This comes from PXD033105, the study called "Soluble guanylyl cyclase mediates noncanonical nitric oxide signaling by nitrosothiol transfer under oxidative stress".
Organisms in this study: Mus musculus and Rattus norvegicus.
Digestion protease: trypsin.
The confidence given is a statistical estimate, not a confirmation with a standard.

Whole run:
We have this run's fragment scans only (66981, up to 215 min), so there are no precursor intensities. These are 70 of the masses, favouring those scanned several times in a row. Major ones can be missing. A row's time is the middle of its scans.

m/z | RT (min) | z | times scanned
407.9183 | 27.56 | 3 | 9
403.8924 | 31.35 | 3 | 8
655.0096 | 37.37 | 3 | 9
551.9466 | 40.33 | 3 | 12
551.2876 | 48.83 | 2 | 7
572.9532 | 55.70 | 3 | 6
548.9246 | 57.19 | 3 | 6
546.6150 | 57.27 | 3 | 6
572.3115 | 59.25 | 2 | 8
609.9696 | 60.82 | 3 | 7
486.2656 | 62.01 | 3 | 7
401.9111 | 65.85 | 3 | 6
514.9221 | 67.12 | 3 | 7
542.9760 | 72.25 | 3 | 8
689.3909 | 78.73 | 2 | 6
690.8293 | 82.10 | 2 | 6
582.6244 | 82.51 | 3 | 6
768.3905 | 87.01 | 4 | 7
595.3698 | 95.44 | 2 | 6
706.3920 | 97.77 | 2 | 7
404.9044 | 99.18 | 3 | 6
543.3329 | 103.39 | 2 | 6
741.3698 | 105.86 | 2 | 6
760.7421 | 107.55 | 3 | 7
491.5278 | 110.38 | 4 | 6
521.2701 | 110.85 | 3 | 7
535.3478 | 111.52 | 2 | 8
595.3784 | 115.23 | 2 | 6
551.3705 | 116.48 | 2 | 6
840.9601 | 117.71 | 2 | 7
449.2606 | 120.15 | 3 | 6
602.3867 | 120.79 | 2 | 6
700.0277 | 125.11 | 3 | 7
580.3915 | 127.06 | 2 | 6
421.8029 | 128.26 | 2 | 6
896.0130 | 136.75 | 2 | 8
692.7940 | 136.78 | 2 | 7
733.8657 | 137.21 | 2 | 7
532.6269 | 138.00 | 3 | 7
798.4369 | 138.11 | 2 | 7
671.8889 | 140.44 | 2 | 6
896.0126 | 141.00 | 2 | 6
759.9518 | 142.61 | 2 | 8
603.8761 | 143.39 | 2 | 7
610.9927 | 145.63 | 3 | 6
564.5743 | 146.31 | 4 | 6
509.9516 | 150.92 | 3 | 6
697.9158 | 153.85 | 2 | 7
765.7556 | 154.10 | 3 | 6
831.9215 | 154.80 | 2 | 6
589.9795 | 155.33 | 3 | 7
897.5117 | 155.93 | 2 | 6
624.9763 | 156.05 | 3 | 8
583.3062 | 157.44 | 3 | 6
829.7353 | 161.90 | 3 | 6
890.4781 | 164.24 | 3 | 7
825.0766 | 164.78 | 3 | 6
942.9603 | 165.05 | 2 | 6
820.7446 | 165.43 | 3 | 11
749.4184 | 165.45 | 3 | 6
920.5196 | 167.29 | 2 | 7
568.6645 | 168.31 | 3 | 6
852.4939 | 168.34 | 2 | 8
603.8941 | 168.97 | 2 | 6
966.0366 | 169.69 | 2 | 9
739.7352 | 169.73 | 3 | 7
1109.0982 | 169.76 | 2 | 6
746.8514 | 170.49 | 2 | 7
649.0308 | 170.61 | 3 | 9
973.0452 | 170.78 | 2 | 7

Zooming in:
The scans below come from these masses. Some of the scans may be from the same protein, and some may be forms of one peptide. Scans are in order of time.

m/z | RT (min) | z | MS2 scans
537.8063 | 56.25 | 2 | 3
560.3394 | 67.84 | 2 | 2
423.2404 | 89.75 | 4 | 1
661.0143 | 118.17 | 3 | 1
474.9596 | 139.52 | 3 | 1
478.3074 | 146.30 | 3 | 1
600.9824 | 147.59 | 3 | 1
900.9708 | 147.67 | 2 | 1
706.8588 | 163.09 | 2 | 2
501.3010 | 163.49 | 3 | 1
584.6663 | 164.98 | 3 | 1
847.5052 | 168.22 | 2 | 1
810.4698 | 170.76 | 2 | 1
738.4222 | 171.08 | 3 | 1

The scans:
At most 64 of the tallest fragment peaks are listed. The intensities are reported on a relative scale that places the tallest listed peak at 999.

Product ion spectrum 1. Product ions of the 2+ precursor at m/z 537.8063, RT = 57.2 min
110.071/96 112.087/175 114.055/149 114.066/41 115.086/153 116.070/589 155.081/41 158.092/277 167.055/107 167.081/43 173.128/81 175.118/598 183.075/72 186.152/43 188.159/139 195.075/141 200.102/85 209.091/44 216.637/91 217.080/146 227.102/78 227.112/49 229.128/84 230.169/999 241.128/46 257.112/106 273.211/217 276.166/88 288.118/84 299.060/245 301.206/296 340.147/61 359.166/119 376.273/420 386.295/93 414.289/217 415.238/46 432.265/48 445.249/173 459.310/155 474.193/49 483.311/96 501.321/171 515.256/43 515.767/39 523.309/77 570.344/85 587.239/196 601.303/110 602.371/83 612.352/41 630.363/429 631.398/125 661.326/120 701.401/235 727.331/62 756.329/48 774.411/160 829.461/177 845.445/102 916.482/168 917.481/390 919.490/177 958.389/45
Ion assignments: 175.12 = y1; 445.25 = y4; 661.33 = y6; 774.41 = y7; 301.21 = b1; 414.29 = b2; 501.32 = b3; 630.36 = b4; 701.40 = b5; 829.46 = b6; 158.09 = y1-NH3; 229.13 = y2-NH3; 483.31 = b3-H2O; 612.35 = b4-H2O; 273.21 = a1; 386.30 = a2; 602.37 = a4; 288.12 = int SEA; 112.09 = immonium R-NH3; 230.17 = tag ion
Suggested sequence: (tmt)-ALSEAQAR
ID confidence: very high
Competing matches: -
Protein: Serine/threonine-protein kinase N2 (Pkn2, O08874, Rattus norvegicus)

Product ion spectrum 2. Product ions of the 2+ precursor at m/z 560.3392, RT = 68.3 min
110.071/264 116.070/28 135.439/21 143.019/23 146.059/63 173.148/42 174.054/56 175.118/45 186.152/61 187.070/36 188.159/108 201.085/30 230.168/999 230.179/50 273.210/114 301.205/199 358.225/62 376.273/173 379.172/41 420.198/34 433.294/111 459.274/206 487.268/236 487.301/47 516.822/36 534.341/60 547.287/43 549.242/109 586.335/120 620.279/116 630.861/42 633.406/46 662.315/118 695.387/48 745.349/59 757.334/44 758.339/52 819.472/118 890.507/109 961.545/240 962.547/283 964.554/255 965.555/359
Ion assignments: 376.27 = y1; 433.29 = y2; 534.34 = y3; 633.41 = y4; 819.47 = y6; 301.21 = b1; 358.23 = b2; 487.27 = b3; 586.34 = b4; 273.21 = a1; 459.27 = a3; 230.17 = tag ion
Suggested sequence: (tmt)-AGEVTGK(tmt)
ID confidence: very high
Competing matches: -
Protein: Transferrin receptor protein 1 (Tfrc, Q99376, Rattus norvegicus)

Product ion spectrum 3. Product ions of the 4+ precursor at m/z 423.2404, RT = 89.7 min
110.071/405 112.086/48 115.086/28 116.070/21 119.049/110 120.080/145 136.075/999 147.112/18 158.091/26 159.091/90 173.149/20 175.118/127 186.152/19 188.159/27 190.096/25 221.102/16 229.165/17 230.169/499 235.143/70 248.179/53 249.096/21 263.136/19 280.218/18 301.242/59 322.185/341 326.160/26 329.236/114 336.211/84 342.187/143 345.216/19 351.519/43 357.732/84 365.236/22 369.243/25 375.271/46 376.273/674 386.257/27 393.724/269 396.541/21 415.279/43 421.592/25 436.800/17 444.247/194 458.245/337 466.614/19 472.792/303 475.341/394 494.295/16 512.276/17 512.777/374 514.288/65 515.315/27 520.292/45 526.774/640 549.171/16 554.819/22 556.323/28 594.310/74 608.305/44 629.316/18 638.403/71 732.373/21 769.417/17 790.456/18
Ion assignments: 376.27 = y1; 475.34 = y2; 638.40 = y3; 329.24 = b1; 515.32 = b2; 336.21 = b3^2; 393.72 = b4^2; 458.25 = b5^2; 526.77 = b6^2; 351.52 = b6^3; 608.31 = b7^2; 769.42 = b4-NH3; 301.24 = a1; 235.14 = int YV-CO; 263.14 = int YV; 110.07 = immonium H; 112.09 = immonium R-NH3; 136.08 = immonium Y; 159.09 = immonium W; 230.17 = tag ion
Suggested sequence: (tmt)-VWRDEHYVK(tmt)
ID confidence: very high
Competing matches: -
Protein: Transferrin receptor protein 1 (Tfrc, Q99376, Rattus norvegicus)

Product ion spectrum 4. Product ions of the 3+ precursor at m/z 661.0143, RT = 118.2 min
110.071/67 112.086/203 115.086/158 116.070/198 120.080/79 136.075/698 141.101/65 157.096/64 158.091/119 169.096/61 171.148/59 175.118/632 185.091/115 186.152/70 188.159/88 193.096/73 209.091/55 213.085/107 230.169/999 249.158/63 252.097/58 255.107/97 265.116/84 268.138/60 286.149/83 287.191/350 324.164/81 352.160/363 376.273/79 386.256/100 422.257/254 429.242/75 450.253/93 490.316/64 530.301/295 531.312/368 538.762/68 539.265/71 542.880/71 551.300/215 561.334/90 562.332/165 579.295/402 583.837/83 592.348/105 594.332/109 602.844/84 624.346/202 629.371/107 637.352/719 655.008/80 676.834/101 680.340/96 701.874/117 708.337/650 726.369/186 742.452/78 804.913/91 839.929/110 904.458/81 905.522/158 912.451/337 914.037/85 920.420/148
Ion assignments: 175.12 = y1; 530.30 = y5; 629.37 = y6; 742.45 = y7; 905.52 = y8; 531.31 = y9^2; 637.35 = y11^2; 701.87 = y12^2; 287.19 = b1; 450.25 = b2; 579.30 = b3; 708.34 = b4; 920.42 = b6; 538.76 = b7^2; 676.83 = b9^2; 726.37 = b10^2; 839.93 = b13^2; 158.09 = y1-NH3; 286.15 = y2-NH3; 422.26 = a2; 551.30 = a3; 680.34 = a4; 655.01 = parent-H2O^3; 157.10 = int VG; 185.09 = int PD-CO; 213.09 = int PD; 112.09 = immonium R-NH3; 136.08 = immonium Y; 230.17 = tag ion; 539.27 = b7^2 M+1
Suggested sequence: (tmt)-GYEEPDRYIVVGAQR
ID confidence: very high
Competing matches: -
Protein: Transferrin receptor protein 1 (Tfrc, Q99376, Rattus norvegicus)

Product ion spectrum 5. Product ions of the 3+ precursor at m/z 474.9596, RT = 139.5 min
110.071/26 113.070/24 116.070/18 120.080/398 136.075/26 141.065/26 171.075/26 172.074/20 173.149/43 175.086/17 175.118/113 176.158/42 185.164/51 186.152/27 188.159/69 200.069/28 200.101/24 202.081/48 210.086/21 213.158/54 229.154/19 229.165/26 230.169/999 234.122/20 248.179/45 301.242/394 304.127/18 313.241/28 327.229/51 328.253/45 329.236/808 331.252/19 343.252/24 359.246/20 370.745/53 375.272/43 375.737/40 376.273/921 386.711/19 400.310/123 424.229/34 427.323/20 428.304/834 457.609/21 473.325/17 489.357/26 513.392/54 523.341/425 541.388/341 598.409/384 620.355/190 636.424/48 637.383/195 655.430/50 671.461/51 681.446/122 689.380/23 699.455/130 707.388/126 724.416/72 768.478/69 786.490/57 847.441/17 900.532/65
Ion assignments: 376.27 = y1; 523.34 = y2; 637.38 = y3; 724.42 = y4; 329.24 = b1; 428.30 = b2; 541.39 = b3; 598.41 = b4; 699.46 = b5; 786.49 = b6; 900.53 = b7; 359.25 = y1-NH3; 620.36 = y3-NH3; 707.39 = y4-NH3; 681.45 = b5-H2O; 768.48 = b6-H2O; 301.24 = a1; 400.31 = a2; 513.39 = a3; 671.46 = a5; 185.16 = int VL-CO; 202.08 = int SN; 213.16 = int VL; 120.08 = immonium F; 230.17 = tag ion
Suggested sequence: (tmt)-VVLGTSNFK(tmt)
ID confidence: very high
Competing matches: -
Protein: Transferrin receptor protein 1 (Tfrc, Q99376, Rattus norvegicus)

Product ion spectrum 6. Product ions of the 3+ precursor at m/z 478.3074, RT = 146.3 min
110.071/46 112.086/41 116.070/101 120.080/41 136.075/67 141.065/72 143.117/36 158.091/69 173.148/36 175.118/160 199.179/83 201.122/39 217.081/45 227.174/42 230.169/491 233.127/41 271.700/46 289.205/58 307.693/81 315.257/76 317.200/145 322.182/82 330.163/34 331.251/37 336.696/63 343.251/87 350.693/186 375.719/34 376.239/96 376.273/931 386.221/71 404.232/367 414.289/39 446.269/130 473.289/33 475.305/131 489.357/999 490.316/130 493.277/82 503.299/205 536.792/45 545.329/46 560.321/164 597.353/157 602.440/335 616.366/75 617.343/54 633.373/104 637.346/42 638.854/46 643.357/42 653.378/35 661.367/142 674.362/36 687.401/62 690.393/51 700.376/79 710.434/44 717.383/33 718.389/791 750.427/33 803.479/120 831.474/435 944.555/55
Ion assignments: 376.27 = y1; 489.36 = y2; 602.44 = y3; 317.20 = b1; 404.23 = b2; 503.30 = b3; 560.32 = b4; 661.37 = b5; 718.39 = b6; 831.47 = b7; 944.56 = b8; 386.22 = b2-H2O; 643.36 = b5-H2O; 700.38 = b6-H2O; 289.21 = a1; 376.24 = a2; 475.31 = a3; 633.37 = a5; 690.39 = a6; 803.48 = a7; 199.18 = int LL-CO; 227.17 = int LL; 230.17 = tag ion
Suggested sequence: (tmt)-SSVGTGLLLK(tmt)
ID confidence: very high
Competing matches: -
Protein: Transferrin receptor protein 1 (Tfrc, Q99376, Rattus norvegicus)

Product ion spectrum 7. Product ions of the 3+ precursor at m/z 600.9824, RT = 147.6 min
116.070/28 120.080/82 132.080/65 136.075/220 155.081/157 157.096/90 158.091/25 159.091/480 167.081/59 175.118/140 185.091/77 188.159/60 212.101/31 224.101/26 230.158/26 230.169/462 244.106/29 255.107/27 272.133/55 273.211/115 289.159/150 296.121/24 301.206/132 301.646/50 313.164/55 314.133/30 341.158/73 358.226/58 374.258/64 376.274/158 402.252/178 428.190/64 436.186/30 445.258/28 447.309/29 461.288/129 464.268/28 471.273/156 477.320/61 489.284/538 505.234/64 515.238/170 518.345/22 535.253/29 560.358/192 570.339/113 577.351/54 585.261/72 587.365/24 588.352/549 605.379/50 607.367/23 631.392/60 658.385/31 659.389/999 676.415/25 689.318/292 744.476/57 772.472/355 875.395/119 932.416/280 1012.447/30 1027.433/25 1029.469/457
Ion assignments: 175.12 = y1; 289.16 = y2; 505.23 = y4; 301.65 = y5^2; 689.32 = y6; 875.40 = y7; 932.42 = y8; 1029.47 = y9; 515.24 = y9^2; 301.21 = b1; 402.25 = b2; 489.28 = b3; 588.35 = b4; 659.39 = b5; 772.47 = b6; 158.09 = y1-NH3; 272.13 = y2-NH3; 585.26 = y5-NH3; 1012.45 = y9-NH3; 471.27 = b3-H2O; 570.34 = b4-H2O; 273.21 = a1; 374.26 = a2; 461.29 = a3; 560.36 = a4; 631.39 = a5; 744.48 = a6; 155.08 = int PG; 157.10 = int SP-CO; 167.08 = int SP-H2O; 185.09 = int SP; 244.11 = int GW; 296.12 = int PSE-H2O; 314.13 = int PSE; 341.16 = int PGW; 428.19 = int PGWS; 159.09 = immonium W; 230.17 = tag ion
Suggested sequence: (tmt)-ATSVALPGWSPSENR
ID confidence: very high
Competing matches: -
Protein: Serine/threonine-protein kinase N2 (Pkn2, O08874, Rattus norvegicus)

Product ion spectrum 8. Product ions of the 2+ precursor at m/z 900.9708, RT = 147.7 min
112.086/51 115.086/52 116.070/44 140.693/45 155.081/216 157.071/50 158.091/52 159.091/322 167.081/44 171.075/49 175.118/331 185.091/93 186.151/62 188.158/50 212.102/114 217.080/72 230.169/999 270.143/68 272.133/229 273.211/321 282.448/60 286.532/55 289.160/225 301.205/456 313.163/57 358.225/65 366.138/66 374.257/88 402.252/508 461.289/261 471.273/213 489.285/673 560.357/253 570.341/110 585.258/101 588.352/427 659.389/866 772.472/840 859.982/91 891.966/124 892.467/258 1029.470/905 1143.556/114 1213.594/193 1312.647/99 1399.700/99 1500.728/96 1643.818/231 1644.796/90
The same neutral mass as scan 7, in a different charge state and at about the same time. Shared peaks include that scan's b2, b3, b4, b5, b6, y1, y2 and y9.
Ion assignments: 175.12 = y1; 289.16 = y2; 1029.47 = y9; 1213.59 = y11; 1312.65 = y12; 1399.70 = y13; 1500.73 = y14; 301.21 = b1; 402.25 = b2; 489.29 = b3; 588.35 = b4; 659.39 = b5; 772.47 = b6; 158.09 = y1-NH3; 272.13 = y2-NH3; 585.26 = y5-NH3; 471.27 = b3-H2O; 570.34 = b4-H2O; 273.21 = a1; 374.26 = a2; 461.29 = a3; 560.36 = a4; 891.97 = parent-H2O^2; 155.08 = int PG; 167.08 = int SP-H2O; 185.09 = int SP; 217.08 = int SE; 112.09 = immonium R-NH3; 159.09 = immonium W; 230.17 = tag ion; 892.47 = parent-H2O^2 M+1
Suggested sequence: (tmt)-ATSVALPGWSPSENR
ID confidence: very high
Competing matches: -
Protein: Serine/threonine-protein kinase N2 (Pkn2, O08874, Rattus norvegicus)

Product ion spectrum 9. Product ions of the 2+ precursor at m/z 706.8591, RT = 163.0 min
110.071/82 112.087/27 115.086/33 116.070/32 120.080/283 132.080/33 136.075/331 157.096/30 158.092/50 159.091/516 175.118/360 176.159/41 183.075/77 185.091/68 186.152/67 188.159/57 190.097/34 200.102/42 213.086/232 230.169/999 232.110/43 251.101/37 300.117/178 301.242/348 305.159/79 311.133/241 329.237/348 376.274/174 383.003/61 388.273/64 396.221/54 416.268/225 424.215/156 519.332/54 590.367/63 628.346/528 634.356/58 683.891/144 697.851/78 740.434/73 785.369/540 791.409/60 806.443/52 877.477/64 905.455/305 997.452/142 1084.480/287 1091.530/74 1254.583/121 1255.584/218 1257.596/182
Ion assignments: 175.12 = y1; 785.37 = y5; 997.45 = y7; 1084.48 = y8; 329.24 = b1; 416.27 = b2; 628.35 = b4; 791.41 = b5; 905.46 = b6; 1091.53 = b7; 158.09 = y1-NH3; 305.16 = y2-NH3; 301.24 = a1; 388.27 = a2; 697.85 = parent-H2O^2; 157.10 = int SP-CO; 185.09 = int SP; 213.09 = int PD; 300.12 = int SPD; 112.09 = immonium R-NH3; 120.08 = immonium F; 136.08 = immonium Y; 159.09 = immonium W; 230.17 = tag ion
Suggested sequence: (tmt)-VSPDYNWFR
ID confidence: very high
Competing matches: -
Protein: Maspardin (Spg21, Q5XIC4, Rattus norvegicus)

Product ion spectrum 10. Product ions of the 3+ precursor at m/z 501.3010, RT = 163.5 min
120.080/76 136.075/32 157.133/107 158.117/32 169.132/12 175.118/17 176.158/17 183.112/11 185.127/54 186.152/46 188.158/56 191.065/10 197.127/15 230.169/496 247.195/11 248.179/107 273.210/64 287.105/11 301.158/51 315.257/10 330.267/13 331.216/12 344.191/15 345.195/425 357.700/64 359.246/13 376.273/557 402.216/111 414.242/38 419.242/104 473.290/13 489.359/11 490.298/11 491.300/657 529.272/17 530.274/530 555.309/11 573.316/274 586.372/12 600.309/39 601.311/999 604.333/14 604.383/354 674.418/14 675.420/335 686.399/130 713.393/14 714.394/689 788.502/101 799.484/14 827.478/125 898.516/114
Ion assignments: 376.27 = y1; 491.30 = y2; 604.38 = y3; 675.42 = y4; 788.50 = y5; 345.20 = b1; 402.22 = b2; 530.27 = b3; 601.31 = b4; 714.39 = b5; 827.48 = b6; 898.52 = b7; 359.25 = y1-NH3; 473.29 = y2-H2O; 586.37 = y3-H2O; 573.32 = a4; 686.40 = a5; 799.48 = a6; 157.13 = int AL-CO; 185.13 = int AL; 230.17 = tag ion
Suggested sequence: (tmt)-N(deam)GQALLALDK(tmt)
ID confidence: very high
Competing matches: -
Protein: Actin-binding LIM protein 1 (Ablim1, Q8K4G5, Mus musculus)

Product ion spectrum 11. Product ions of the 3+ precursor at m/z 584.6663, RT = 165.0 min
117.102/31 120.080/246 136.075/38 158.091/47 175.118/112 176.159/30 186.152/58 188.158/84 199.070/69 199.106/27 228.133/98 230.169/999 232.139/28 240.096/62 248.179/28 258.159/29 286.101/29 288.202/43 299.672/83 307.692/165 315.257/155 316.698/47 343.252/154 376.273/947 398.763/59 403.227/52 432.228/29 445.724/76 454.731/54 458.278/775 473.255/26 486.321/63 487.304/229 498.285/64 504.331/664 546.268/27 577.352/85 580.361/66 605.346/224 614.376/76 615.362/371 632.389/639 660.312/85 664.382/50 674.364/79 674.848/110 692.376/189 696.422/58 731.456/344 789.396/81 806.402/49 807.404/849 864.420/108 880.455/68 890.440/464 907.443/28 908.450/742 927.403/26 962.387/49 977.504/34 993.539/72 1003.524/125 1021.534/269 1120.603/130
Ion assignments: 376.27 = y1; 504.33 = y2; 632.39 = y3; 316.70 = y3^2; 731.46 = y4; 343.25 = b1; 458.28 = b2; 605.35 = b3; 692.38 = b4; 807.40 = b5; 908.45 = b6; 1021.53 = b7; 1120.60 = b8; 486.32 = y2-H2O; 487.30 = y2-NH3; 614.38 = y3-H2O; 615.36 = y3-NH3; 674.36 = b4-H2O; 789.40 = b5-H2O; 890.44 = b6-H2O; 1003.52 = b7-H2O; 315.26 = a1; 577.35 = a3; 664.38 = a4; 880.46 = a6; 993.54 = a7; 228.13 = int VQ; 120.08 = immonium F; 230.17 = tag ion
Suggested sequence: (tmt)-LDFSDTIVQQK(tmt)
ID confidence: very high
Competing matches: -
Protein: Serine/threonine-protein kinase N2 (Pkn2, O08874, Rattus norvegicus)

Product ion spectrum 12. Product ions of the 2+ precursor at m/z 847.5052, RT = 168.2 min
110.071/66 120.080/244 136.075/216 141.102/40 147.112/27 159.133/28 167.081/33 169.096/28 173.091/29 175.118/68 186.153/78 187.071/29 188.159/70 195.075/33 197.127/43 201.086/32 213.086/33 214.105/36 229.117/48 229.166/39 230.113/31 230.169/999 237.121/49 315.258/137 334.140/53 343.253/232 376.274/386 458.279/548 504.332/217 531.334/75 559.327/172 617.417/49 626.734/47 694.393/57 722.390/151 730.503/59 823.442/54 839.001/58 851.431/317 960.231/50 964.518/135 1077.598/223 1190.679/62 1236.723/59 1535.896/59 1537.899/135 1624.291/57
Ion assignments: 376.27 = y1; 504.33 = y2; 617.42 = y3; 730.50 = y4; 343.25 = b1; 458.28 = b2; 559.33 = b3; 722.39 = b4; 851.43 = b5; 964.52 = b6; 1077.60 = b7; 1190.68 = b8; 315.26 = a1; 531.33 = a3; 694.39 = a4; 839.00 = parent-NH3^2; 136.08 = immonium Y; 230.17 = tag ion
Suggested sequence: (tmt)-LDTYEILIQK(tmt)
ID confidence: very high
Competing matches: -
Protein: Transferrin receptor protein 1 (Tfrc, Q99376, Rattus norvegicus)

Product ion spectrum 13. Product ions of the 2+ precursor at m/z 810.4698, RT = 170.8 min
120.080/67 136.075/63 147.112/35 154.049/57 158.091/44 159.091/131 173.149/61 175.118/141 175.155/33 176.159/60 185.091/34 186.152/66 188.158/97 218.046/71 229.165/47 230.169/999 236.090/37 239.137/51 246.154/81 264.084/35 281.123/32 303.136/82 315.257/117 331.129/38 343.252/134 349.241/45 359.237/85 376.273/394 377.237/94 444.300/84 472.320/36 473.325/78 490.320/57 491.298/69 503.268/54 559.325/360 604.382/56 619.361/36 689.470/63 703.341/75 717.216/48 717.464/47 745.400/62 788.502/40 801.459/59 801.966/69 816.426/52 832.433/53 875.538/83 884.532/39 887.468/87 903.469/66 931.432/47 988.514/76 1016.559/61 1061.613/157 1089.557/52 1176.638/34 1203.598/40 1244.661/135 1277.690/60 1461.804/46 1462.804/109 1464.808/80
Ion assignments: 376.27 = y1; 491.30 = y2; 604.38 = y3; 717.46 = y4; 788.50 = y5; 875.54 = y6; 1061.61 = y7; 1176.64 = y8; 1277.69 = y9; 343.25 = b1; 444.30 = b2; 559.33 = b3; 745.40 = b4; 832.43 = b5; 903.47 = b6; 1016.56 = b7; 1244.66 = b9; 315.26 = a1; 801.46 = parent-H2O^2; 159.09 = immonium W; 230.17 = tag ion; 801.97 = parent-H2O^2 M+1
Suggested sequence: (tmt)-LTDWSALLDK(tmt)
ID confidence: very high
Competing matches: -
Protein: Serine/threonine-protein kinase N2 (Pkn2, O08874, Rattus norvegicus)

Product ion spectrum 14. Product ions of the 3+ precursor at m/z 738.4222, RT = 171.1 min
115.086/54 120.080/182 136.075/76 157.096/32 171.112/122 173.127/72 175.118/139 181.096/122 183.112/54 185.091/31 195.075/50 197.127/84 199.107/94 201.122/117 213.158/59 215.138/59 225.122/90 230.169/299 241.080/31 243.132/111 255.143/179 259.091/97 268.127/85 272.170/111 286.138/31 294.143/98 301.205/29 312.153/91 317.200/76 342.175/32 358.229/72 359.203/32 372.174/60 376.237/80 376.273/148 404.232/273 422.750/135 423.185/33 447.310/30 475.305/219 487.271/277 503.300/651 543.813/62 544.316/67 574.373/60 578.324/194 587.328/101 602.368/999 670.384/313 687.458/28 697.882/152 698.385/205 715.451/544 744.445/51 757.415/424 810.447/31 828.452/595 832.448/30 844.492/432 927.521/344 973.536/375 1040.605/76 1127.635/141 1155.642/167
Ion assignments: 175.12 = y1; 272.17 = y2; 359.20 = y3; 670.38 = y6; 757.42 = y7; 828.45 = y8; 927.52 = y9; 1040.61 = y10; 1127.64 = y11; 317.20 = b1; 404.23 = b2; 503.30 = b3; 602.37 = b4; 715.45 = b5; 844.49 = b6; 973.54 = b7; 255.14 = y2-NH3; 342.18 = y3-NH3; 810.45 = y8-H2O; 1155.64 = b9-H2O; 376.24 = a2; 475.31 = a3; 574.37 = a4; 687.46 = a5; 157.10 = int SP-CO; 171.11 = int VA; 173.13 = int LS-CO; 181.10 = int PT-H2O; 183.11 = int LS-H2O; 185.09 = int SP; 197.13 = int TL-H2O; 199.11 = int PT; 201.12 = int LS; 213.16 = int VI; 215.14 = int TL; 225.12 = int IE-H2O; 241.08 = int EE-H2O; 243.13 = int IE; 259.09 = int EE; 268.13 = int SPT-H2O; 286.14 = int SPT; 372.17 = int IEE; 230.17 = tag ion
Suggested sequence: (tmt)-SSVVIEELSLVASPTLSPR
ID confidence: very high
Competing matches: -
Protein: Serine/threonine-protein kinase N2 (Pkn2, O08874, Rattus norvegicus)

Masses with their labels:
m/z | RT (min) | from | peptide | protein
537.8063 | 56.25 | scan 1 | (tmt)-ALSEAQAR | Pkn2
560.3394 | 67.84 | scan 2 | (tmt)-AGEVTGK(tmt) | Tfrc
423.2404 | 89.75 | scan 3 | (tmt)-VWRDEHYVK(tmt) | Tfrc
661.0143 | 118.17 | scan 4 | (tmt)-GYEEPDRYIVVGAQR | Tfrc
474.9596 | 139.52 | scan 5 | (tmt)-VVLGTSNFK(tmt) | Tfrc
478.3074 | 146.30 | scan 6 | (tmt)-SSVGTGLLLK(tmt) | Tfrc
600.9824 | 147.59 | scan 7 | (tmt)-ATSVALPGWSPSENR | Pkn2
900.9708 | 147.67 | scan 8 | (tmt)-ATSVALPGWSPSENR | Pkn2
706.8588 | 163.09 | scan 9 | (tmt)-VSPDYNWFR | Spg21
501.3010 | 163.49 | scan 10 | (tmt)-N(deam)GQALLALDK(tmt) | Ablim1
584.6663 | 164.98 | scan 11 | (tmt)-LDFSDTIVQQK(tmt) | Pkn2
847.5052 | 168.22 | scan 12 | (tmt)-LDTYEILIQK(tmt) | Tfrc
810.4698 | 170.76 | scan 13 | (tmt)-LTDWSALLDK(tmt) | Pkn2
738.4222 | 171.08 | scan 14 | (tmt)-SSVVIEELSLVASPTLSPR | Pkn2

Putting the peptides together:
- Scans 1, 7, 8, 11, 13 and 14: 5 peptides of Serine/threonine-protein kinase N2 (Pkn2, O08874, Rattus norvegicus). These scans cover residues 34-44, 255-262, 291-309, 352-366 and 919-928 of its 985 residues.
- Scans 2, 3, 4, 5, 6 and 12: 6 peptides of Transferrin receptor protein 1 (Tfrc, Q99376, Rattus norvegicus). These scans cover residues 183-191, 226-232, 396-410, 420-429, 488-496 and 571-580 of its 761 residues.